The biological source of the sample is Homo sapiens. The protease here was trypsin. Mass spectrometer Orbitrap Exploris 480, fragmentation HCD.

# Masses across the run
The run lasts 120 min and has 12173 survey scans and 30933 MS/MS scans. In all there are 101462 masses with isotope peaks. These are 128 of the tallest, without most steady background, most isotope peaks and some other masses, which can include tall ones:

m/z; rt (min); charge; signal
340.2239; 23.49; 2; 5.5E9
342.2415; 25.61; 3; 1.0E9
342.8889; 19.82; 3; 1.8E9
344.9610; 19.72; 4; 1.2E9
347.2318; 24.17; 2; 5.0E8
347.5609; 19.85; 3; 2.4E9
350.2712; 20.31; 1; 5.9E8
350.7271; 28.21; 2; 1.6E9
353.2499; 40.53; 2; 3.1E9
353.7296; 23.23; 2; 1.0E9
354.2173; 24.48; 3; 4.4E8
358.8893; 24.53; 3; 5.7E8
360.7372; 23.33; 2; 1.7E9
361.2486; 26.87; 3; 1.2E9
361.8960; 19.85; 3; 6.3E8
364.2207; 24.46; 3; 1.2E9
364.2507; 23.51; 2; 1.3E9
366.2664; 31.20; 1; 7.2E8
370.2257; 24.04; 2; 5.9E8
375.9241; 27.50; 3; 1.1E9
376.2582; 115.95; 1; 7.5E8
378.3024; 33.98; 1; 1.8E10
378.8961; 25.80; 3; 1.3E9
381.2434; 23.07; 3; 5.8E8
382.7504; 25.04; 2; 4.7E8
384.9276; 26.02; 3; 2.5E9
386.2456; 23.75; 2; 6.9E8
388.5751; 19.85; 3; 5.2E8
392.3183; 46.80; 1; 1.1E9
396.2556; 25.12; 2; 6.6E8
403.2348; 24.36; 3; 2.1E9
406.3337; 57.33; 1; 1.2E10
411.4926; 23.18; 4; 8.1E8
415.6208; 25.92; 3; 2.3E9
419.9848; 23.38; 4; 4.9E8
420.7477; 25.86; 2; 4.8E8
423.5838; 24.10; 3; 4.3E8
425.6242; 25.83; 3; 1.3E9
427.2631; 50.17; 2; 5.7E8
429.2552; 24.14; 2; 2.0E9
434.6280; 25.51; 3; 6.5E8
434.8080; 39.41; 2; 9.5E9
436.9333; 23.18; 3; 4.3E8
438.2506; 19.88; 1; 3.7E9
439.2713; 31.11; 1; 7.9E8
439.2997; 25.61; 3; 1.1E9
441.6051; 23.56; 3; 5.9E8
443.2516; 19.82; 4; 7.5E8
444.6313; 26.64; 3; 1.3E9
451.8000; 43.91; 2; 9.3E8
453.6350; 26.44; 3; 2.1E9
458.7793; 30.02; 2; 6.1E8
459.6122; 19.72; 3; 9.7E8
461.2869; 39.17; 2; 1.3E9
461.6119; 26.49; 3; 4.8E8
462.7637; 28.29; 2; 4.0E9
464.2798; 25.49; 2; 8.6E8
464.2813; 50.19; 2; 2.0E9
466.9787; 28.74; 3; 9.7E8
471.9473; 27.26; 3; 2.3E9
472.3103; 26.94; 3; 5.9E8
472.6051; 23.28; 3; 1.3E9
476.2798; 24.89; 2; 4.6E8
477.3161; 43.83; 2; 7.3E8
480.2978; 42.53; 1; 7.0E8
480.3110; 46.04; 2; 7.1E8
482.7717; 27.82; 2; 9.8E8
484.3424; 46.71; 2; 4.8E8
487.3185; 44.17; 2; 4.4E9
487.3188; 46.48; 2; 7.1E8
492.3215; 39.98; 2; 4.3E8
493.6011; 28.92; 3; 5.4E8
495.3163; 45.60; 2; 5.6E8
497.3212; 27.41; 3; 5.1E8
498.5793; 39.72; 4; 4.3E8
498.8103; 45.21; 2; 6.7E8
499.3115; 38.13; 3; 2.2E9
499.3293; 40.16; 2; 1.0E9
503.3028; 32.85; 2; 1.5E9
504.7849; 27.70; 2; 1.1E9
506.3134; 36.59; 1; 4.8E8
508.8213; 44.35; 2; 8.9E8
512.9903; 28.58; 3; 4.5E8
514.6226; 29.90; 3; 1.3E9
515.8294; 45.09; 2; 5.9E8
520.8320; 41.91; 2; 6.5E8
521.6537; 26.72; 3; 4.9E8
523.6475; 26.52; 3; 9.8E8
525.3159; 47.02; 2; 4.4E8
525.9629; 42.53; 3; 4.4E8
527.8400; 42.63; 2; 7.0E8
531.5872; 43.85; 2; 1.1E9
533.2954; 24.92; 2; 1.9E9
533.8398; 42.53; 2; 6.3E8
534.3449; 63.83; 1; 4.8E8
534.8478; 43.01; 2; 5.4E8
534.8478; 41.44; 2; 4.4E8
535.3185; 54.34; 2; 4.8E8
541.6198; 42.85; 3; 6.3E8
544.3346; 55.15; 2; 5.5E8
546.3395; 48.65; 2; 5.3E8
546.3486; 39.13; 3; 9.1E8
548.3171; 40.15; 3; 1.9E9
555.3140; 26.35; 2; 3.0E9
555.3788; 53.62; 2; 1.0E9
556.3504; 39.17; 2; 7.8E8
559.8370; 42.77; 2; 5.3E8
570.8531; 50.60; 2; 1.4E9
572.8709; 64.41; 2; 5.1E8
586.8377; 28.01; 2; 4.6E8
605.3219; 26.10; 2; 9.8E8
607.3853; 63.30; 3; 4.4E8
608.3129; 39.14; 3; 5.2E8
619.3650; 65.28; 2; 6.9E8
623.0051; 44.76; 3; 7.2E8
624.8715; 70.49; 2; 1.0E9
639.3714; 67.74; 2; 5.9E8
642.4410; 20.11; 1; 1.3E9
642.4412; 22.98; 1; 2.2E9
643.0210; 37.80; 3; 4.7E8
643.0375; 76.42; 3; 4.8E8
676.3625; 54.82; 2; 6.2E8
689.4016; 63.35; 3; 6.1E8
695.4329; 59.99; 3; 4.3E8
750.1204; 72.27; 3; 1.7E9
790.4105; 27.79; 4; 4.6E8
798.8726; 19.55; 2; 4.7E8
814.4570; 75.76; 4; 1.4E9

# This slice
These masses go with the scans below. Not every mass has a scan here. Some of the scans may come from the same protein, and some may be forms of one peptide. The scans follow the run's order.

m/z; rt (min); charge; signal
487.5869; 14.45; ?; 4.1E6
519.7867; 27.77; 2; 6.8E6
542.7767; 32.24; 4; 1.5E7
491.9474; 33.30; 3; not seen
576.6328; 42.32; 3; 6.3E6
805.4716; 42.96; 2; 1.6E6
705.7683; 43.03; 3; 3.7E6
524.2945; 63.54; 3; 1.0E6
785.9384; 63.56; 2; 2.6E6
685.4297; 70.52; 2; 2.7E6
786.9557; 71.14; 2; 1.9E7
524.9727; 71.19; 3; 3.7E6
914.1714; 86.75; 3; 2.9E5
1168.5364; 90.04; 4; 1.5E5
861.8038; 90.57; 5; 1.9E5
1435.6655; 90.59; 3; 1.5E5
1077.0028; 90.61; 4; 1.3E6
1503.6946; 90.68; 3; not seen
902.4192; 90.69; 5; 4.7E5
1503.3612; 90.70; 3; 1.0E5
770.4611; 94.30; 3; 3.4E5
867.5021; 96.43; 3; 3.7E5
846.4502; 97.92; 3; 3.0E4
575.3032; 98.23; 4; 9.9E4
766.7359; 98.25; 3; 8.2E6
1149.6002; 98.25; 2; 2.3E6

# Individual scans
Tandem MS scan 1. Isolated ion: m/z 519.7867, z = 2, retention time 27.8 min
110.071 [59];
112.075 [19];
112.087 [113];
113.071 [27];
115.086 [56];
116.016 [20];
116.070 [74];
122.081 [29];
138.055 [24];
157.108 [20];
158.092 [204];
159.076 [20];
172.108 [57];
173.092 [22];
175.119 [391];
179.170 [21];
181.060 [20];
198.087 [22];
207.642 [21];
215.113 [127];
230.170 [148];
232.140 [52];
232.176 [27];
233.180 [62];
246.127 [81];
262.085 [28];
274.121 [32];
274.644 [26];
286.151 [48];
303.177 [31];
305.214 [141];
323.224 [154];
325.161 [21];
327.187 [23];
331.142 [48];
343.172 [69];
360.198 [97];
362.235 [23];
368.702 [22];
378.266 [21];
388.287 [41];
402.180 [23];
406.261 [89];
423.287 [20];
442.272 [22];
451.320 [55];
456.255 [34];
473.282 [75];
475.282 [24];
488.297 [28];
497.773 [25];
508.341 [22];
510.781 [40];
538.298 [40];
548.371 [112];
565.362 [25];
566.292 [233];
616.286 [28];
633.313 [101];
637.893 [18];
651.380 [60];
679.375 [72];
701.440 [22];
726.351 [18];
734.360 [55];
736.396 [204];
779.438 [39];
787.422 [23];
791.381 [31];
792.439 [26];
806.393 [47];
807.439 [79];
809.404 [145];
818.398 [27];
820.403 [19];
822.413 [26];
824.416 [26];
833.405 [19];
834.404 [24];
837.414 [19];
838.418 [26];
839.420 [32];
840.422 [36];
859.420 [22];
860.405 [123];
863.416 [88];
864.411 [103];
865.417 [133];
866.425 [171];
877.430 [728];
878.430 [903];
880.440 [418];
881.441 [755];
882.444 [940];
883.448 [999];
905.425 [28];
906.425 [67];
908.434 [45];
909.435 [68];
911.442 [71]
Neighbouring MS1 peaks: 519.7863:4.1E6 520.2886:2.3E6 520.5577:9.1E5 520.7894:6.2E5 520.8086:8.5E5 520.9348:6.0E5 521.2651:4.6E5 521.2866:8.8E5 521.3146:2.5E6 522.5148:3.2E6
Matched peaks: {"175.119": "y1", "232.140": "y2", "303.177": "y3", "360.198": "y4", "473.282": "y5", "633.313": "y6", "406.261": "b1", "566.292": "b2", "679.375": "b3", "736.396": "b4", "807.439": "b5", "157.108": "y1-H2O", "158.092": "y1-NH3", "215.113": "y2-NH3", "286.151": "y3-NH3", "343.172": "y4-NH3", "456.255": "y5-NH3", "616.286": "y6-NH3", "378.266": "a1", "538.298": "a2", "651.380": "a3", "779.438": "a5", "510.781": "precursor-H2O 2+", "331.142": "internal-C(cam)IG", "402.180": "internal-C(cam)IGA", "112.087": "imm. R-NH3", "305.214": "cleaved tag"}
First choice: (tmtpro)-TC(cam)IGAGR - 99%

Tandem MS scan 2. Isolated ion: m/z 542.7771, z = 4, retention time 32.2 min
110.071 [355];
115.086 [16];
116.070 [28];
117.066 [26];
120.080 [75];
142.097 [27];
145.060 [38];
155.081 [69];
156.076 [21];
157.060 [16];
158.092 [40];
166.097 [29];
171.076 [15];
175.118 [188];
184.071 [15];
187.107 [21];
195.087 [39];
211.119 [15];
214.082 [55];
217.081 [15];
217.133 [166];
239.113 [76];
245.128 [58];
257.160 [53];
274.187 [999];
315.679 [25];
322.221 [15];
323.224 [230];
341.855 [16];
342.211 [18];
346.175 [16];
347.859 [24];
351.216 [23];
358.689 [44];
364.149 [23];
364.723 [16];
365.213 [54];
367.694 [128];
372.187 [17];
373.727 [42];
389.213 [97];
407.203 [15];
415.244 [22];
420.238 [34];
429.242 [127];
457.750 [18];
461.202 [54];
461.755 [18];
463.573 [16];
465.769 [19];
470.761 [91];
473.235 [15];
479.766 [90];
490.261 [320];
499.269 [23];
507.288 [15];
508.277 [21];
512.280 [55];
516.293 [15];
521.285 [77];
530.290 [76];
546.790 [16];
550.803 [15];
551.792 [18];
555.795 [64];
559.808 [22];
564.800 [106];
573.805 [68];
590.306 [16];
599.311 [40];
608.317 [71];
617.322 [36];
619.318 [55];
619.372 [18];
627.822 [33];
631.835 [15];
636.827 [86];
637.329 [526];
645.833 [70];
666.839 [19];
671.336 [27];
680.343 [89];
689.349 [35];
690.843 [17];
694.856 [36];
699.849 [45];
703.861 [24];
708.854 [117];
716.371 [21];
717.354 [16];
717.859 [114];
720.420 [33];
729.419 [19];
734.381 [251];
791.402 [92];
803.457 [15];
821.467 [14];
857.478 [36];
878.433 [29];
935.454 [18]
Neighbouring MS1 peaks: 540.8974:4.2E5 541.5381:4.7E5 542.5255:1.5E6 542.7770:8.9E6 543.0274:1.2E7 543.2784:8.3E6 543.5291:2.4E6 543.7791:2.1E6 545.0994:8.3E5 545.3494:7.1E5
Matched peaks: {"175.118": "y1", "274.187": "y2", "389.213": "y3", "490.261": "y4", "637.329": "y5", "734.381": "y6", "367.694": "y6 2+", "791.402": "y7", "878.433": "y8", "935.454": "y9", "315.679": "b3 2+", "729.419": "b4", "365.213": "b4 2+", "857.478": "b5", "429.242": "b5 2+", "479.766": "b6 2+", "530.290": "b7 2+", "573.805": "b8 2+", "617.322": "b9 2+", "645.833": "b10 2+", "689.349": "b11 2+", "717.859": "b12 2+", "158.092": "y1-NH3", "257.160": "y2-NH3", "372.187": "y3-NH3", "473.235": "y4-NH3", "619.318": "y5-H2O", "716.371": "y6-H2O", "717.354": "y6-NH3", "358.689": "y6-H2O 2+", "420.238": "b5-H2O 2+", "470.761": "b6-H2O 2+", "521.285": "b7-H2O 2+", "564.800": "b8-H2O 2+", "608.317": "b9-H2O 2+", "636.827": "b10-H2O 2+", "680.343": "b11-H2O 2+", "708.854": "b12-H2O 2+", "117.066": "internal-SG-CO", "145.060": "internal-SG", "155.081": "internal-GP", "187.107": "internal-SV", "217.081": "internal-TD", "217.133": "internal-PF-CO", "245.128": "internal-PF", "346.175": "internal-PFT", "364.149": "internal-FTD", "461.202": "internal-PFTD", "110.071": "imm. H", "120.080": "imm. F"}
First choice: (tmtpro)-HTSVQTTSSGSGPFTDVR - 99%

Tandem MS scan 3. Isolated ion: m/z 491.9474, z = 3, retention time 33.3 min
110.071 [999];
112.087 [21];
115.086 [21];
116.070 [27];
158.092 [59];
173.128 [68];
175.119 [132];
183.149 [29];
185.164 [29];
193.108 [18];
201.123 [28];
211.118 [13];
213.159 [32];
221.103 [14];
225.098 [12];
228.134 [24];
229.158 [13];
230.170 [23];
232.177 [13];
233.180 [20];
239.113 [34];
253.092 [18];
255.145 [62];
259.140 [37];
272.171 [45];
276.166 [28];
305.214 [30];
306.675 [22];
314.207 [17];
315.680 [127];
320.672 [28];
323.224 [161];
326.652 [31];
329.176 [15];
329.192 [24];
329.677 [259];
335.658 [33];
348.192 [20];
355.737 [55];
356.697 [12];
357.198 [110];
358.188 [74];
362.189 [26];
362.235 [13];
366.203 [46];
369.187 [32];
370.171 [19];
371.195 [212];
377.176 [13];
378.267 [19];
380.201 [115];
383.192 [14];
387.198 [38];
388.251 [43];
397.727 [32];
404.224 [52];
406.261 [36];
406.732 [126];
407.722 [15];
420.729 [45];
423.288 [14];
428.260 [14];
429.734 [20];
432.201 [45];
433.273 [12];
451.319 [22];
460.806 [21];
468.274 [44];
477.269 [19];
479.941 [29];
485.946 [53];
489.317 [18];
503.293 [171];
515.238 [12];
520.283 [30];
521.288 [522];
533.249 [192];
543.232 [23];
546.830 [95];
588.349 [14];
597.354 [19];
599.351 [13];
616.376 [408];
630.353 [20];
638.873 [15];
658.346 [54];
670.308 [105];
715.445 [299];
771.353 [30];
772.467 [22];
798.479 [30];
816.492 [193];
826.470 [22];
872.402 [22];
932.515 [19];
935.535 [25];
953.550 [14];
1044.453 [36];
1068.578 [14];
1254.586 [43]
Matched peaks: {"175.119": "y1", "276.166": "y2", "404.224": "y3", "503.293": "y4", "616.376": "y5", "715.445": "y6", "816.492": "y7", "953.550": "y8", "1068.578": "y9", "406.261": "b1", "521.288": "b2", "658.346": "b3", "329.677": "b3 2+", "380.201": "b4 2+", "429.734": "b5 2+", "158.092": "y1-NH3", "259.140": "y2-NH3", "387.198": "y3-NH3", "599.351": "y5-NH3", "798.479": "y7-H2O", "935.535": "y8-H2O", "468.274": "y8-H2O 2+", "320.672": "b3-H2O 2+", "371.195": "b4-H2O 2+", "420.729": "b5-H2O 2+", "477.269": "b6-H2O 2+", "378.267": "a1", "630.353": "a3", "485.946": "precursor-H2O 3+", "173.128": "internal-TV-CO", "185.164": "internal-VL-CO", "201.123": "internal-TV", "211.118": "internal-HT-CO", "213.159": "internal-VL", "221.103": "internal-HT-H2O", "225.098": "internal-DH-CO", "228.134": "internal-VQ", "239.113": "internal-HT", "253.092": "internal-DH", "314.207": "internal-TVL", "110.071": "imm. H", "112.087": "imm. R-NH3", "305.214": "cleaved tag"}
First choice: (tmtpro)-TDHTVLVQTR - 99%

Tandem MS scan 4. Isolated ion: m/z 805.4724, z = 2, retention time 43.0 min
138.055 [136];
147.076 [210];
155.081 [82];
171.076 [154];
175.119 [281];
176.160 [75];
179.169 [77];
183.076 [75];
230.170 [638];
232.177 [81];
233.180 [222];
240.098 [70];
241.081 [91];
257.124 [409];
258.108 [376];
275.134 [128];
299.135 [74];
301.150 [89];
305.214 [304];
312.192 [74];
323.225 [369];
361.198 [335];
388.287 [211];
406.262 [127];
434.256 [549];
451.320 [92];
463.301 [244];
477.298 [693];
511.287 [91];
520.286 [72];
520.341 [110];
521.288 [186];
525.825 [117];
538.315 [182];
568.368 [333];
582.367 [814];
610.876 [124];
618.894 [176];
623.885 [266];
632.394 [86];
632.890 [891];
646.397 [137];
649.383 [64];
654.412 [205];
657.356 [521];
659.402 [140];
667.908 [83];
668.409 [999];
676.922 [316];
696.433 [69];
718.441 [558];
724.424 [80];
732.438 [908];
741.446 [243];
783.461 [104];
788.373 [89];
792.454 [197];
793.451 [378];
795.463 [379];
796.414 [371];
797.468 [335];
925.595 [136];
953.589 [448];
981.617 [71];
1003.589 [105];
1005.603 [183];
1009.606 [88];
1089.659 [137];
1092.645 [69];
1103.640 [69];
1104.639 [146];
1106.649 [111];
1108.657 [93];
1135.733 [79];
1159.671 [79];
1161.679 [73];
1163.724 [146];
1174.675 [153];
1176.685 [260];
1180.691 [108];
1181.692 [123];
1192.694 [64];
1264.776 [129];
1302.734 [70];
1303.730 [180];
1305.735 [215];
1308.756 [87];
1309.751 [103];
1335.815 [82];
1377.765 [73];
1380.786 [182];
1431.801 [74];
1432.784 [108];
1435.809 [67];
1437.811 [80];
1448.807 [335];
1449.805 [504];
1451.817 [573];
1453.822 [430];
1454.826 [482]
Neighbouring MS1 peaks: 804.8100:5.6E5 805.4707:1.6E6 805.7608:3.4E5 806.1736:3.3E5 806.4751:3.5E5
Matched peaks: {"147.076": "y1", "275.134": "y2", "657.356": "y6", "1089.659": "y7", "1176.685": "y8", "434.256": "b1", "521.288": "b2", "953.589": "b3", "525.825": "b4 2+", "1163.724": "b5", "582.367": "b5 2+", "1264.776": "b6", "632.890": "b6 2+", "1335.815": "b7", "668.409": "b7 2+", "732.438": "b8 2+", "257.124": "y2-H2O", "258.108": "y2-NH3", "1159.671": "y8-NH3", "623.885": "b6-H2O 2+", "659.402": "b7-H2O 2+", "406.262": "a1", "925.595": "a3", "1135.733": "a5", "301.150": "internal-TAQ", "312.192": "internal-PLT", "511.287": "internal-PLTAQ", "305.214": "cleaved tag"}
First choice: (tmtpro)-ESK(tmtpro)PLTAQQ - 99%

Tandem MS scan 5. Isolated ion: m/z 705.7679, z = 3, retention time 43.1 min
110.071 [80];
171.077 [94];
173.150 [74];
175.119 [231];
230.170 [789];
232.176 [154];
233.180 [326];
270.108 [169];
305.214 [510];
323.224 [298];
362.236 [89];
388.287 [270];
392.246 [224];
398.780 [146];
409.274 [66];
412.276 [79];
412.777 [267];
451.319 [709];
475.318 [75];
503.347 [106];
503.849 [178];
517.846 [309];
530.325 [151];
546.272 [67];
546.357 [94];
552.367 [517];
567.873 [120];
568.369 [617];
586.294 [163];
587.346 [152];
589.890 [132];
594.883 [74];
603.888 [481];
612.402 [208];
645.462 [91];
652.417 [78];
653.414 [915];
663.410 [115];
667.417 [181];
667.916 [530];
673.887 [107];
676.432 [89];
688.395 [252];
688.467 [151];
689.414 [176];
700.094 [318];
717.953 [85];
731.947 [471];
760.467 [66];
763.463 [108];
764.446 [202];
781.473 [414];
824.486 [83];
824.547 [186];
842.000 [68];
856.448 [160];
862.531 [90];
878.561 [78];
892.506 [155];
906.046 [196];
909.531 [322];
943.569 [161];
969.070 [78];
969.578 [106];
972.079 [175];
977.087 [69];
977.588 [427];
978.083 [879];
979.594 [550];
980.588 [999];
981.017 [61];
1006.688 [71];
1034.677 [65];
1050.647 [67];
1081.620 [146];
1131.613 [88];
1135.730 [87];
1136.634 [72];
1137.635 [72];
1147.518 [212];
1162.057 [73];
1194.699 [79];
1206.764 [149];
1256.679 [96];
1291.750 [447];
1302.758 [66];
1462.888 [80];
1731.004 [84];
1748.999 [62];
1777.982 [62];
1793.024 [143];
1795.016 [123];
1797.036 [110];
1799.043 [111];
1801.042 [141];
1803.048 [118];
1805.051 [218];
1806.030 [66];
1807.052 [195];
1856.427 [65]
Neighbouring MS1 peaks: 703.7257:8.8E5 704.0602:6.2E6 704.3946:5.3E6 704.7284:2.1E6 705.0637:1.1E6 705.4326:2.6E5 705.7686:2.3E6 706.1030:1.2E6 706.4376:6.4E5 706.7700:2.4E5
Matched peaks: {"451.319": "y1", "552.367": "y2", "653.414": "y3", "781.473": "y4", "909.531": "y5", "1081.620": "y7", "1194.699": "y8", "1291.750": "y9", "862.531": "y10 2+", "392.246": "b1", "824.547": "b2", "412.777": "b2 2+", "1034.677": "b4", "517.846": "b4 2+", "1135.730": "b5", "568.369": "b5 2+", "1206.764": "b6", "603.888": "b6 2+", "667.916": "b7 2+", "1462.888": "b8", "731.947": "b8 2+", "763.463": "y4-H2O", "764.446": "y4-NH3", "892.506": "y5-NH3", "594.883": "b6-H2O 2+", "824.486": "b10-NH3 2+", "1006.688": "a4", "700.094": "precursor-NH3 3+", "305.214": "cleaved tag"}
First choice: (tmtpro)-SK(tmtpro)PLTAQQTTK(tmtpro) - 99%

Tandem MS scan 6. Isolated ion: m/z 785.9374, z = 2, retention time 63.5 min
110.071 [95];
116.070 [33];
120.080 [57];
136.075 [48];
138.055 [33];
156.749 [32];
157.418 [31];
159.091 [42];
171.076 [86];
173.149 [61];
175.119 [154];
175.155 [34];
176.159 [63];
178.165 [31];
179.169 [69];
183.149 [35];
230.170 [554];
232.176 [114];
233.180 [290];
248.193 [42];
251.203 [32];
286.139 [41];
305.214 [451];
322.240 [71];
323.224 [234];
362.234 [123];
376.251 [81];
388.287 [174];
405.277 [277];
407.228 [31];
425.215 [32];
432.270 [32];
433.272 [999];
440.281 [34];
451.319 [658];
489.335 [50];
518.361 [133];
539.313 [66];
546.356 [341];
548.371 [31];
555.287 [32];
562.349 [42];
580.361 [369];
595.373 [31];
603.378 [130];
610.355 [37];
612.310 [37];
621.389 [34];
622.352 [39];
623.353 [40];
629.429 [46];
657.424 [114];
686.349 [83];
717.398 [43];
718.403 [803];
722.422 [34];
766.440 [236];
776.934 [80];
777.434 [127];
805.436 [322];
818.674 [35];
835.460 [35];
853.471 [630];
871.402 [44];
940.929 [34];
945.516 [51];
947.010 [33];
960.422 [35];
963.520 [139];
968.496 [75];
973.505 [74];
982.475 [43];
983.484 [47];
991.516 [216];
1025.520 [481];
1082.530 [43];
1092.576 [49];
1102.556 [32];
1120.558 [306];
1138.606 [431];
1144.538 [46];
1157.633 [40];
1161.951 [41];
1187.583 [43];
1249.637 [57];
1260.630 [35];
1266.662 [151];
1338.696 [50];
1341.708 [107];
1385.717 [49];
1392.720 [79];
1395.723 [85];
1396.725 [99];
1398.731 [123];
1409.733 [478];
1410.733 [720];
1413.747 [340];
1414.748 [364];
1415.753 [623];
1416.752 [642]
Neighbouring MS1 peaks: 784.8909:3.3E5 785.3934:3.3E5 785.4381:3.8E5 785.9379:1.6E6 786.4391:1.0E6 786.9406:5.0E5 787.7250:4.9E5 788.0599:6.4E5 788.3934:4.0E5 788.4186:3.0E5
Matched peaks: {"451.319": "y1", "580.361": "y2", "766.440": "y3", "853.471": "y4", "968.496": "y5", "1025.520": "y6", "1138.606": "y7", "433.272": "b1", "546.356": "b2", "603.378": "b3", "718.403": "b4", "805.436": "b5", "991.516": "b6", "1120.558": "b7", "562.349": "y2-H2O", "835.460": "y4-H2O", "973.505": "b6-H2O", "1102.556": "b7-H2O", "405.277": "a1", "518.361": "a2", "963.520": "a6", "776.934": "precursor-H2O 2+", "286.139": "internal-IGD", "159.091": "imm. W", "305.214": "cleaved tag", "777.434": "precursor-H2O 2+ iso1"}
First choice: (tmtpro)-QIGDSWEK(tmtpro) - 99%

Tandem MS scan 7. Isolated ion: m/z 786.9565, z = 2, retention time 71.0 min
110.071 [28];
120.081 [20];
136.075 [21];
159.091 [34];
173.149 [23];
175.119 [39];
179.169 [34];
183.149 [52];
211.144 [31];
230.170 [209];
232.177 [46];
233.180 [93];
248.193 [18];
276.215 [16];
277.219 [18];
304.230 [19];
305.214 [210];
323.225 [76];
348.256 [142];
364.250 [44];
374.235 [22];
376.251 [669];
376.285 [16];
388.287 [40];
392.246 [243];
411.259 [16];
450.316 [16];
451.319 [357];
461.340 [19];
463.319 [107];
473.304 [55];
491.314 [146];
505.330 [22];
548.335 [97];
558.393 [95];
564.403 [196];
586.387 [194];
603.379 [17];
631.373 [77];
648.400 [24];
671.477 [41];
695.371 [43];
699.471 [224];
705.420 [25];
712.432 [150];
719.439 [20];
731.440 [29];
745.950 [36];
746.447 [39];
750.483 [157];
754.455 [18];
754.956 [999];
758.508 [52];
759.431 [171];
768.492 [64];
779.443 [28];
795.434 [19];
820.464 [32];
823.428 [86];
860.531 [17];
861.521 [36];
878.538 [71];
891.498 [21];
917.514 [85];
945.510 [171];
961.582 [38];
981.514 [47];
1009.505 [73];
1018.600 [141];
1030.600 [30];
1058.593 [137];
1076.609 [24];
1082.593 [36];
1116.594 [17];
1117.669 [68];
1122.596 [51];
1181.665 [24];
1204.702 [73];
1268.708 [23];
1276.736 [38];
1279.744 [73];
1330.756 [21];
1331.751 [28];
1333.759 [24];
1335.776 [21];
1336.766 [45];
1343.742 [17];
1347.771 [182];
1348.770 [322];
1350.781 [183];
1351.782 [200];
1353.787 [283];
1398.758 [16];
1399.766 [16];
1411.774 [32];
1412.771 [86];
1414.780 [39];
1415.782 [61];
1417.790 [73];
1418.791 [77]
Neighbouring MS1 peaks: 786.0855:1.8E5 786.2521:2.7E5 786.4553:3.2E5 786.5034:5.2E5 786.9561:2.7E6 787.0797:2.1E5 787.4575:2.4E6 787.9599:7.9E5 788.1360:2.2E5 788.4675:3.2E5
Matched peaks: {"451.319": "y1", "564.403": "y2", "750.483": "y3", "878.538": "y4", "1082.593": "y6", "1181.665": "y7", "392.246": "b1", "491.314": "b2", "548.335": "b3", "695.371": "b4", "823.428": "b5", "1009.505": "b6", "1122.596": "b7", "860.531": "y4-H2O", "861.521": "y4-NH3", "961.582": "y5-CH4SO", "1018.600": "y6-CH4SO", "1117.669": "y7-CH4SO", "473.304": "b2-H2O", "631.373": "b4-CH4SO", "759.431": "b5-CH4SO", "945.510": "b6-CH4SO", "1058.593": "b7-CH4SO", "364.250": "a1", "463.319": "a2", "795.434": "a5", "981.514": "a6", "754.956": "precursor-CH4SO 2+", "159.091": "imm. W", "305.214": "cleaved tag"}
First choice: (tmtpro)-SVGM(ox)QWLK(tmtpro) - 99%

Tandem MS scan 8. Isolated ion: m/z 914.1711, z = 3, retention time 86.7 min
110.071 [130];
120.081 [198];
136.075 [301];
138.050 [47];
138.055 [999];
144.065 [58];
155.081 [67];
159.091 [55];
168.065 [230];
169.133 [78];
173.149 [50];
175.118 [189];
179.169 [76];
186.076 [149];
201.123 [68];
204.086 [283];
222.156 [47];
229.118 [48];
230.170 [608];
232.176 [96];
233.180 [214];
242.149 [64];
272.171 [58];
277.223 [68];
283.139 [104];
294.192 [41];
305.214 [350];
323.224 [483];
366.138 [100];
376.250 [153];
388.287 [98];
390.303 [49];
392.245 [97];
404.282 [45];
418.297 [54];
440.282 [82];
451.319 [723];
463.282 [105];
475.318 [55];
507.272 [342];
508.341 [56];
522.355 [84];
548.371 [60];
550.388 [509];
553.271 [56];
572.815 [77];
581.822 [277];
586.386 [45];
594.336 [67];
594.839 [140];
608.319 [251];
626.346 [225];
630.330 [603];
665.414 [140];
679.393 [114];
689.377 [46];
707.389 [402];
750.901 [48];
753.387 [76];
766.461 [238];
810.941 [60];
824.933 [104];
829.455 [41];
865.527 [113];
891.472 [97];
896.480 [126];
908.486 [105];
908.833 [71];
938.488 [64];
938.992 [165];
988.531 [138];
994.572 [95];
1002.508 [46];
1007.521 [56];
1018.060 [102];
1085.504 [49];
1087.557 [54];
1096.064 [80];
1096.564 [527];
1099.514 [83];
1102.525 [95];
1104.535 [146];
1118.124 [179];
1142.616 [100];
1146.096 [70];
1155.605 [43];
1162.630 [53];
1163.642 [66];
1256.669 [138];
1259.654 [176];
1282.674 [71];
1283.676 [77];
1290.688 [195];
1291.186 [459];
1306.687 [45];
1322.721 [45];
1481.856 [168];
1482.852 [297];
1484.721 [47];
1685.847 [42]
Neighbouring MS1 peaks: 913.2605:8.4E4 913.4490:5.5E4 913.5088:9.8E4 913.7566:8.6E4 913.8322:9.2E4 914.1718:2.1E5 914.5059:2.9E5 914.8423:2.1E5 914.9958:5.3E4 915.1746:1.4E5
Matched peaks: {"451.319": "y1", "550.388": "y2", "665.414": "y3", "766.461": "y4", "865.527": "y5", "994.572": "y6", "1481.856": "y10", "392.245": "b1", "507.272": "b2", "608.319": "b3", "707.389": "b4", "891.472": "b6", "988.531": "b7", "572.815": "b8 2+", "1259.654": "b9", "630.330": "b9 2+", "750.901": "b11 2+", "938.488": "b14 2+", "1096.064": "b17 2+", "689.377": "b4-H2O", "1087.557": "b17-NH3 2+", "679.393": "a4", "908.486": "precursor-NH3 3+", "553.271": "internal-PSPRD", "120.081": "imm. F", "305.214": "cleaved tag", "1482.852": "y10 iso1"}
First choice: (tmtpro)-SDTVPSPRDLQFVEVTDVK(tmtpro) - 99%

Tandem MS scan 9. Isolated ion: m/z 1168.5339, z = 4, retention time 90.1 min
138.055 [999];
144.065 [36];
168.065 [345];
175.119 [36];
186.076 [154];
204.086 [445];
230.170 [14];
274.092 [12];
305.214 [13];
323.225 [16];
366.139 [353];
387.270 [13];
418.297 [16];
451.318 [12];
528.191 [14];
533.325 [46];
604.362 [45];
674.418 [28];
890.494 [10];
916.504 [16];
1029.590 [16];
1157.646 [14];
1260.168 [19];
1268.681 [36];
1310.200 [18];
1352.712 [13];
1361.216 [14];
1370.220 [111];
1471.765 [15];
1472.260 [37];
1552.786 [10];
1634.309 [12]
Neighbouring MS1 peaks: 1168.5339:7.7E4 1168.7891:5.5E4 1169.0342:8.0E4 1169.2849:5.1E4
Matched peaks: {"175.119": "y1", "387.270": "y3", "674.418": "y6", "890.494": "y8", "418.297": "b1", "533.325": "b2", "604.362": "b3", "916.504": "b6", "1029.590": "b7", "1157.646": "b8", "138.055": "HexNAc fragment oxonium", "144.065": "HexNAc fragment oxonium", "168.065": "HexNAc-2H2O oxonium", "186.076": "HexNAc-H2O oxonium", "204.086": "HexNAc oxonium", "366.139": "HexHexNAc oxonium", "528.191": "Hex2HexNAc oxonium", "1268.681": "Y0 2+", "1370.220": "Y1 2+", "1471.765": "Y2 2+", "1552.786": "Y3 2+", "305.214": "cleaved tag", "1472.260": "Y2 2+ iso1"}
First choice: (tmtpro)-LDAPTNLQFVNETDSTVLVR, glycosylated (about 2134 Da of glycan, composition uncertain), taking the precursor as the M+1 isotope peak - 90%

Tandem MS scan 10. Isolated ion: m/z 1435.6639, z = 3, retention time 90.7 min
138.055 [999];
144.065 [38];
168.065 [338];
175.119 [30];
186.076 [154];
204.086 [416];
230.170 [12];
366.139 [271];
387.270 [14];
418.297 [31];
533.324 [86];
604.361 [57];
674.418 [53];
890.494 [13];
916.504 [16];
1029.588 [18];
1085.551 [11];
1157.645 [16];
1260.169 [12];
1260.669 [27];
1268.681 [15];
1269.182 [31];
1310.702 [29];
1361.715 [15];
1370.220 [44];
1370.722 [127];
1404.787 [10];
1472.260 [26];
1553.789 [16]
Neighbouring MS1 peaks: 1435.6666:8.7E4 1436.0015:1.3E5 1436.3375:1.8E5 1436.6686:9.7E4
Matched peaks: {"175.119": "y1", "387.270": "y3", "674.418": "y6", "890.494": "y8", "418.297": "b1", "533.324": "b2", "604.361": "b3", "916.504": "b6", "1029.588": "b7", "1157.645": "b8", "138.055": "HexNAc fragment oxonium", "144.065": "HexNAc fragment oxonium", "168.065": "HexNAc-2H2O oxonium", "186.076": "HexNAc-H2O oxonium", "204.086": "HexNAc oxonium", "366.139": "HexHexNAc oxonium", "1268.681": "Y0 2+", "1370.220": "Y1 2+", "1269.182": "Y0 2+ iso1", "1370.722": "Y1 2+ iso1"}
First choice: (tmtpro)-LDAPTNLQFVNETDSTVLVR with an N-glycan of about 1769 Da, composition not settled - 90%

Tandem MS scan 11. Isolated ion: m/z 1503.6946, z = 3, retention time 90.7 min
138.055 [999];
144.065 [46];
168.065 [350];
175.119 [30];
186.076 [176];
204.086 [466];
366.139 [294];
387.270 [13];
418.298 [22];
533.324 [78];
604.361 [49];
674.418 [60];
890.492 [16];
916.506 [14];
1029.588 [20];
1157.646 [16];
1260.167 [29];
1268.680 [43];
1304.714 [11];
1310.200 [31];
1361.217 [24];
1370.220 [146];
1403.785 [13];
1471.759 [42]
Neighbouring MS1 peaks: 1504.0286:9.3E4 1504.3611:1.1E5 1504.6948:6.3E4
Matched peaks: {"175.119": "y1", "387.270": "y3", "674.418": "y6", "890.492": "y8", "418.298": "b1", "533.324": "b2", "604.361": "b3", "916.506": "b6", "1029.588": "b7", "1157.646": "b8", "1304.714": "b9", "1403.785": "b10", "138.055": "HexNAc fragment oxonium", "144.065": "HexNAc fragment oxonium", "168.065": "HexNAc-2H2O oxonium", "186.076": "HexNAc-H2O oxonium", "204.086": "HexNAc oxonium", "366.139": "HexHexNAc oxonium", "1268.680": "Y0 2+", "1370.220": "Y1 2+", "1471.759": "Y2 2+"}
First choice: (tmtpro)-LDAPTNLQFVNETDSTVLVR with an N-glycan of about 1972 Da, composition not settled, taking the precursor as the M+1 isotope peak - 90%

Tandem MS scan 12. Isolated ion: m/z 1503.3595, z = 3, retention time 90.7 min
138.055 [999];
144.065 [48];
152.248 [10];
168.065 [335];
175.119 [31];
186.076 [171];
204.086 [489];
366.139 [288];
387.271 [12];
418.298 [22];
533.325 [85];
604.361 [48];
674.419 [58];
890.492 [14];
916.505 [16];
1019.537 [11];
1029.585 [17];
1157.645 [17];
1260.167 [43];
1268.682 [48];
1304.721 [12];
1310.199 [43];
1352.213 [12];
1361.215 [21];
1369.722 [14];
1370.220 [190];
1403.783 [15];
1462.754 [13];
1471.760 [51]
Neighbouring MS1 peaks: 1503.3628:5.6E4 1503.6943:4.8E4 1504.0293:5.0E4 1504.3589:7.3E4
Matched peaks: {"175.119": "y1", "387.271": "y3", "674.419": "y6", "890.492": "y8", "1019.537": "y9", "418.298": "b1", "533.325": "b2", "604.361": "b3", "916.505": "b6", "1029.585": "b7", "1157.645": "b8", "1304.721": "b9", "1403.783": "b10", "138.055": "HexNAc fragment oxonium", "144.065": "HexNAc fragment oxonium", "168.065": "HexNAc-2H2O oxonium", "186.076": "HexNAc-H2O oxonium", "204.086": "HexNAc oxonium", "366.139": "HexHexNAc oxonium", "1268.682": "Y0 2+", "1370.220": "Y1 2+", "1471.760": "Y2 2+"}
First choice: (tmtpro)-LDAPTNLQFVNETDSTVLVR plus an N-glycan near 1972 Da; its composition is open - 90%

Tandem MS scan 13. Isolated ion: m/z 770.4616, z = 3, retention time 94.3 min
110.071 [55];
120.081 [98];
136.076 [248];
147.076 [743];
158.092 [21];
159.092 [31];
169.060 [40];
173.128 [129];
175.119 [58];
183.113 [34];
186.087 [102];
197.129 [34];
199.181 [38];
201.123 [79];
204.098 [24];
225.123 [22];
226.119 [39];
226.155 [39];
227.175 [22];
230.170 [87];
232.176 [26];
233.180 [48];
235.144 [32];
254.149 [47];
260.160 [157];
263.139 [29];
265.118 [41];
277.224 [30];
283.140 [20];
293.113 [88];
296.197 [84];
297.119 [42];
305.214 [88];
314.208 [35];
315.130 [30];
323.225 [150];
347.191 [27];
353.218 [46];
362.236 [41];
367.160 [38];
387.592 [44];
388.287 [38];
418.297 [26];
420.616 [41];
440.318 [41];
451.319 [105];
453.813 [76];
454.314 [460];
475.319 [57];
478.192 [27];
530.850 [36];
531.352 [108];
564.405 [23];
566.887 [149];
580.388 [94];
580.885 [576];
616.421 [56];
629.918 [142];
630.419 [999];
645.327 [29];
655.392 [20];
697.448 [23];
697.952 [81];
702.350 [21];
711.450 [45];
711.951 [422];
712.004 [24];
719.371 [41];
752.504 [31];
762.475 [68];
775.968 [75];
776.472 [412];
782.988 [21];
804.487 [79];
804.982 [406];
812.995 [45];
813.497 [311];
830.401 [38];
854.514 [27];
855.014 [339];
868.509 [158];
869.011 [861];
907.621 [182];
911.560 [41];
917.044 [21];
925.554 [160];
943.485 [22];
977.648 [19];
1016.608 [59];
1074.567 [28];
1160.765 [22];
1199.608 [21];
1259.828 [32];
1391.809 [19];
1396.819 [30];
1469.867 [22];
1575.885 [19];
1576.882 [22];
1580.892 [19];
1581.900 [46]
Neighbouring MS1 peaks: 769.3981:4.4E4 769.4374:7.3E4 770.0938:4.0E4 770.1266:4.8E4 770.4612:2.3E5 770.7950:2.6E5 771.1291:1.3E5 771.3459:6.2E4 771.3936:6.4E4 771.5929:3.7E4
Matched peaks: {"147.076": "y1", "260.160": "y2", "347.191": "y3", "362.236": "b1", "475.319": "b2", "907.621": "b3", "454.314": "b3 2+", "531.352": "b5 2+", "1160.765": "b6", "580.885": "b6 2+", "1259.828": "b7", "630.419": "b7 2+", "711.951": "b8 2+", "776.472": "b9 2+", "804.982": "b10 2+", "869.011": "b11 2+", "925.554": "b12 2+", "917.044": "b12-NH3 2+", "1016.608": "b14-H2O 2+", "158.092": "internal-GQ-CO", "173.128": "internal-IS-CO", "183.113": "internal-IS-H2O", "186.087": "internal-GQ", "199.181": "internal-LI-CO", "201.123": "internal-IS", "227.175": "internal-LI", "235.144": "internal-VY-CO", "254.149": "internal-PGV", "263.139": "internal-VY", "265.118": "internal-YE-CO", "293.113": "internal-YE", "296.197": "internal-LIS-H2O", "297.119": "internal-EGQ-H2O", "314.208": "internal-LIS", "315.130": "internal-EGQ", "353.218": "internal-PGVV", "478.192": "internal-YEGQ", "645.327": "internal-PGVVYE", "136.076": "imm. Y", "305.214": "cleaved tag"}
First choice: (tmtpro)-GLK(tmtpro)PGVVYEGQLISIQ - 99%

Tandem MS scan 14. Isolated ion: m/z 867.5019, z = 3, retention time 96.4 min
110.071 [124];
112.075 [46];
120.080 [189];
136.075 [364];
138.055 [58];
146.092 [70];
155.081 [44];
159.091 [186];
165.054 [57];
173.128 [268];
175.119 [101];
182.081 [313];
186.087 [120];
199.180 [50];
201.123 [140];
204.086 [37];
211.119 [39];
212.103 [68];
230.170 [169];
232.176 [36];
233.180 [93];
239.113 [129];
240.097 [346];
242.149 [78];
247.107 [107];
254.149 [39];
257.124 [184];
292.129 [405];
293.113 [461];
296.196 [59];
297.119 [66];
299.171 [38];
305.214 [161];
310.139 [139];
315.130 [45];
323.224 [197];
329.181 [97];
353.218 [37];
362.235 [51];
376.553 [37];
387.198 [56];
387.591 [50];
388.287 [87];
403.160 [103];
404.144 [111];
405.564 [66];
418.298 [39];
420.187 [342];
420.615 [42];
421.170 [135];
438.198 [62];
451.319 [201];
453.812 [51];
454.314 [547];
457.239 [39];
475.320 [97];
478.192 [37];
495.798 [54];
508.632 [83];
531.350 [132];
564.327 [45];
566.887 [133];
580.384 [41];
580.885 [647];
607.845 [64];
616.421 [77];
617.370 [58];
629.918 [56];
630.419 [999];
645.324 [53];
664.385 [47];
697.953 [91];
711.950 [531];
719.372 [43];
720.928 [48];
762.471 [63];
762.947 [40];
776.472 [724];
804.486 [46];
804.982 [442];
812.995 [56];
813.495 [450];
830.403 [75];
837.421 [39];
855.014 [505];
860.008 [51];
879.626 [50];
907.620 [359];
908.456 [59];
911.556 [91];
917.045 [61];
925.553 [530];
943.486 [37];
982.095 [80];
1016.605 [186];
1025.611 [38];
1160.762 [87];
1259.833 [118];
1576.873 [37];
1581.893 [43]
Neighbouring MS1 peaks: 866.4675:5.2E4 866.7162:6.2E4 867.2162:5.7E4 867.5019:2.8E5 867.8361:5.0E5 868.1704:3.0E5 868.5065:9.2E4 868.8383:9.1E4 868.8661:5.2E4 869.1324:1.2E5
Compared with scan 13, the neutral mass is about 291.12 Da heavier. Shared peaks include scan 13's b6, b6 2+, b7, b7 2+, b8 2+, b9 2+, b10 2+ and b12 2+. Moved by the same mass: scan 13's y1 to 438.198 (y3 here).
Matched peaks: {"182.081": "y1", "310.139": "y2", "438.198": "y3", "362.235": "b1", "475.320": "b2", "907.620": "b3", "454.314": "b3 2+", "531.350": "b5 2+", "1160.762": "b6", "580.885": "b6 2+", "1259.833": "b7", "630.419": "b7 2+", "711.950": "b8 2+", "776.472": "b9 2+", "804.982": "b10 2+", "925.553": "b12 2+", "982.095": "b13 2+", "1025.611": "b14 2+", "292.129": "y2-H2O", "293.113": "y2-NH3", "420.187": "y3-H2O", "421.170": "y3-NH3", "860.008": "b11-H2O 2+", "917.045": "b12-NH3 2+", "1016.605": "b14-H2O 2+", "879.626": "a3", "155.081": "internal-PG", "173.128": "internal-IS-CO", "186.087": "internal-GQ", "201.123": "internal-IS", "242.149": "internal-QL", "254.149": "internal-PGV", "257.124": "internal-QQ", "297.119": "internal-EGQ-H2O", "299.171": "internal-GQL", "315.130": "internal-EGQ", "329.181": "internal-SIQ", "353.218": "internal-PGVV", "457.239": "internal-SIQQ", "478.192": "internal-YEGQ", "645.324": "internal-PGVVYE", "136.075": "imm. Y", "305.214": "cleaved tag"}
First choice: (tmtpro)-GLK(tmtpro)PGVVYEGQLISIQQY - 99%

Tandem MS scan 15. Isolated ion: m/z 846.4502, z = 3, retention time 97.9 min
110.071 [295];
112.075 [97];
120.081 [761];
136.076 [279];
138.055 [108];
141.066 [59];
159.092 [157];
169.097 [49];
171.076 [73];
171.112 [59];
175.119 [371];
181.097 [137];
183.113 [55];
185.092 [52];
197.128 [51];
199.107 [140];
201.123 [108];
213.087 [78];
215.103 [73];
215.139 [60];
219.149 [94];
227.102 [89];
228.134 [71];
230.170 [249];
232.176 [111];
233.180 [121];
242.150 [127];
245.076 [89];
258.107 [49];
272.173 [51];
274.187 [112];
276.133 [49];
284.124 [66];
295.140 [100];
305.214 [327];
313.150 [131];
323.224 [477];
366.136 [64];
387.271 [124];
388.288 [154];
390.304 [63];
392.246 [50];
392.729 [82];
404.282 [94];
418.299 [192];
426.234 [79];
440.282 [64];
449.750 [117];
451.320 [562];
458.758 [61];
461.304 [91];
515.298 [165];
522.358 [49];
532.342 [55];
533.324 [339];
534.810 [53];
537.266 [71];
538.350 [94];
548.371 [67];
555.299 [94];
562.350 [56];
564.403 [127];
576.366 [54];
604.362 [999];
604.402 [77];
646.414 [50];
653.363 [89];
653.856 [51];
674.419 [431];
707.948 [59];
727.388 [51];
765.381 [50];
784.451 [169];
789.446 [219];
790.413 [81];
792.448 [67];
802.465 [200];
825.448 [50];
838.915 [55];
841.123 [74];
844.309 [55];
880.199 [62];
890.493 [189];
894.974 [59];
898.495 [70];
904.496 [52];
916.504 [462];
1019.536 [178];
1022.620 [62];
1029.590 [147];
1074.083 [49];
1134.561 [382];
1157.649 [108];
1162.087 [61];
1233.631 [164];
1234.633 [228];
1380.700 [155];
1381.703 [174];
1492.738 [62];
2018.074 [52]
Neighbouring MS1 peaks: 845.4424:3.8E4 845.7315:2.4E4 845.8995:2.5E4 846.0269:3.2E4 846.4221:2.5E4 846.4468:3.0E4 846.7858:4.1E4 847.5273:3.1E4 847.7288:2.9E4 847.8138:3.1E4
Matched peaks: {"175.119": "y1", "274.187": "y2", "387.271": "y3", "674.419": "y6", "789.446": "y7", "890.493": "y8", "1019.536": "y9", "1134.561": "y10", "1233.631": "y11", "1380.700": "y12", "418.299": "b1", "533.324": "b2", "604.362": "b3", "802.465": "b5", "916.504": "b6", "1029.590": "b7", "1157.649": "b8", "784.451": "b5-H2O", "898.495": "b6-H2O", "390.304": "a1", "576.366": "a3", "169.097": "internal-AP", "171.112": "internal-PT-CO", "181.097": "internal-PT-H2O", "183.113": "internal-TV-H2O", "199.107": "internal-PT", "201.123": "internal-TV", "215.103": "internal-VN(deam)", "228.134": "internal-NL", "242.150": "internal-LQ", "245.076": "internal-N(deam)E", "276.133": "internal-QF", "284.124": "internal-DAP", "295.140": "internal-PTN-H2O", "313.150": "internal-PTN", "426.234": "internal-PTNL", "120.081": "imm. F", "305.214": "cleaved tag", "1234.633": "y11 iso1", "1381.703": "y12 iso1"}
First choice: (tmtpro)-LDAPTNLQFVN(deam)ETDSTVLVR - 99%

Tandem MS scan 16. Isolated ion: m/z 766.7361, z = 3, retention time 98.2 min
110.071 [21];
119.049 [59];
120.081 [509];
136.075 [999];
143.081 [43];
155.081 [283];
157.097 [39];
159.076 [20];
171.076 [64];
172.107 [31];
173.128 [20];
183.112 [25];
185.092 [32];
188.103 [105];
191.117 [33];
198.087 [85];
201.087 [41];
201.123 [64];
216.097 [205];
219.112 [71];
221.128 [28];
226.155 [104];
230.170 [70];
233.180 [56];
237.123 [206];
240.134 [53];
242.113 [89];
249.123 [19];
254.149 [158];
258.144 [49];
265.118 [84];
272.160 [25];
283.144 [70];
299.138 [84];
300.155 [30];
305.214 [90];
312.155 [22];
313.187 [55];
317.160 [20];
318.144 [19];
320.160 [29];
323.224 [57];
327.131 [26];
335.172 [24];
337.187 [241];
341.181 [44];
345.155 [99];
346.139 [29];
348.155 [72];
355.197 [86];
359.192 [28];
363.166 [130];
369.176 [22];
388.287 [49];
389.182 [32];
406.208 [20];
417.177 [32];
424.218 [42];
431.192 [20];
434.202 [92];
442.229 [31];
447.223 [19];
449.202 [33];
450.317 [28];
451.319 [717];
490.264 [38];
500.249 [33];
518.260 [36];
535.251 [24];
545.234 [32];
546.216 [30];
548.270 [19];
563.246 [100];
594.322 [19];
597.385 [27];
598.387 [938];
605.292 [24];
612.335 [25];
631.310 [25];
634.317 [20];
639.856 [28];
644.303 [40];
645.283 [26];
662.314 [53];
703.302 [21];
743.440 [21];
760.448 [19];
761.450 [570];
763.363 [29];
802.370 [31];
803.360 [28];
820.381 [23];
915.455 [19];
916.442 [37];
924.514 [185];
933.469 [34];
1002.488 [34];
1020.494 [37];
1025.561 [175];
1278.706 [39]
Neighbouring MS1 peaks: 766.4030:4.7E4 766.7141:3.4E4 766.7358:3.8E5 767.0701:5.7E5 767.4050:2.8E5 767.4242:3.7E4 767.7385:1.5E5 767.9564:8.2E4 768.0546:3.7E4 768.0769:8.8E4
Matched peaks: {"451.319": "y1", "598.387": "y2", "761.450": "y3", "924.514": "y4", "1025.561": "y5", "1278.706": "y8", "639.856": "y8 2+", "216.097": "b2", "363.166": "b3", "434.202": "b4", "563.246": "b5", "662.314": "b6", "763.363": "b7", "820.381": "b8", "933.469": "b9", "1020.494": "b10", "743.440": "y3-H2O", "198.087": "b2-H2O", "345.155": "b3-H2O", "346.139": "b3-NH3", "417.177": "b4-NH3", "545.234": "b5-H2O", "546.216": "b5-NH3", "644.303": "b6-H2O", "645.283": "b6-NH3", "802.370": "b8-H2O", "803.360": "b8-NH3", "915.455": "b9-H2O", "916.442": "b9-NH3", "1002.488": "b10-H2O", "188.103": "a2", "335.172": "a3", "406.208": "a4", "535.251": "a5", "634.317": "a6", "155.081": "internal-PG", "157.097": "internal-GV", "159.076": "internal-TG", "173.128": "internal-VT-CO", "183.112": "internal-VT-H2O", "185.092": "internal-SP", "191.117": "internal-FA-CO", "201.087": "internal-AE", "201.123": "internal-VT", "219.112": "internal-FA", "221.128": "internal-TF-CO", "237.123": "internal-TY-CO", "240.134": "internal-VTG-H2O", "242.113": "internal-SPG", "249.123": "internal-TF", "254.149": "internal-PGV", "258.144": "internal-VTG", "265.118": "internal-TY", "272.160": "internal-TGL", "299.138": "internal-YY-CO", "300.155": "internal-AEV", "320.160": "internal-TFA", "327.131": "internal-YY", "341.181": "internal-SPGV", "348.155": "internal-FAE", "355.197": "internal-GLSP", "359.192": "internal-TGLS", "447.223": "internal-FAEV", "449.202": "internal-TFAE", "518.260": "internal-PGVTY", "120.081": "imm. F", "136.075": "imm. Y", "305.214": "cleaved tag"}
First choice: NTFAEVTGLSPGVTYYFK(tmtpro) - 99%

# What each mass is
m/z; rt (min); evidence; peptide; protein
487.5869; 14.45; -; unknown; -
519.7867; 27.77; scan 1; (tmtpro)-TC(cam)IGAGR; FN1
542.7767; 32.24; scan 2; (tmtpro)-HTSVQTTSSGSGPFTDVR; FN1
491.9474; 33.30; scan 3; (tmtpro)-TDHTVLVQTR; FN1
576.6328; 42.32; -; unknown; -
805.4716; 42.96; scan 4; (tmtpro)-ESK(tmtpro)PLTAQQ; FN1
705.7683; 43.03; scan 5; (tmtpro)-SK(tmtpro)PLTAQQTTK(tmtpro); FN1
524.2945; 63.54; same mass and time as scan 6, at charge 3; (tmtpro)-QIGDSWEK(tmtpro); FN1
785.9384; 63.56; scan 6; (tmtpro)-QIGDSWEK(tmtpro); FN1
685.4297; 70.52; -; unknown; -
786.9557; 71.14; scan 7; (tmtpro)-SVGM(ox)QWLK(tmtpro); FN1
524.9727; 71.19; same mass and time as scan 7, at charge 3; (tmtpro)-SVGM(ox)QWLK(tmtpro); FN1
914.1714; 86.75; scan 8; (tmtpro)-SDTVPSPRDLQFVEVTDVK(tmtpro); FN1
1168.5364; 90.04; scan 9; (tmtpro)-LDAPTNLQFVNETDSTVLVR plus an N-glycan near 2134 Da; its composition is open, taking the precursor as the M+1 isotope peak; FN1
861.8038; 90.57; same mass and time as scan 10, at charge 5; (tmtpro)-LDAPTNLQFVNETDSTVLVR plus an N-glycan near 1769 Da; its composition is open; FN1
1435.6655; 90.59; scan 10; (tmtpro)-LDAPTNLQFVNETDSTVLVR, glycosylated (about 1769 Da of glycan, composition uncertain); FN1
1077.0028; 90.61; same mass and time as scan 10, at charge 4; (tmtpro)-LDAPTNLQFVNETDSTVLVR with an N-glycan of about 1769 Da, composition not settled; FN1
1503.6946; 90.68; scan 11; (tmtpro)-LDAPTNLQFVNETDSTVLVR plus an N-glycan near 1972 Da; its composition is open, taking the precursor as the M+1 isotope peak; FN1
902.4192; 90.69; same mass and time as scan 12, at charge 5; (tmtpro)-LDAPTNLQFVNETDSTVLVR with an N-glycan of about 1972 Da, composition not settled; FN1
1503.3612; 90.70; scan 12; (tmtpro)-LDAPTNLQFVNETDSTVLVR with an N-glycan of about 1972 Da, composition not settled; FN1
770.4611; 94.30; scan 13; (tmtpro)-GLK(tmtpro)PGVVYEGQLISIQ; FN1
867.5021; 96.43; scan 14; (tmtpro)-GLK(tmtpro)PGVVYEGQLISIQQY; FN1
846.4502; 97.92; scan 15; (tmtpro)-LDAPTNLQFVN(deam)ETDSTVLVR; FN1
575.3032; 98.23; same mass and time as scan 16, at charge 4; NTFAEVTGLSPGVTYYFK(tmtpro); FN1
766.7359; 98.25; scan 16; NTFAEVTGLSPGVTYYFK(tmtpro); FN1
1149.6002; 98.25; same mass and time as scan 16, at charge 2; NTFAEVTGLSPGVTYYFK(tmtpro); FN1

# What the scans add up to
- Scans 1, 2, 3, 4, 5, 6, 7, 8, 9, 10, 11, 12, 13, 14, 15 and 16: 12 peptides of Fibronectin (FN1, P02751). These scans cover residues 124-130, 273-290, 317-324, 402-411, 571-578, 670-687, 904-922, 959-976 and 985-1016 of its 2477 residues.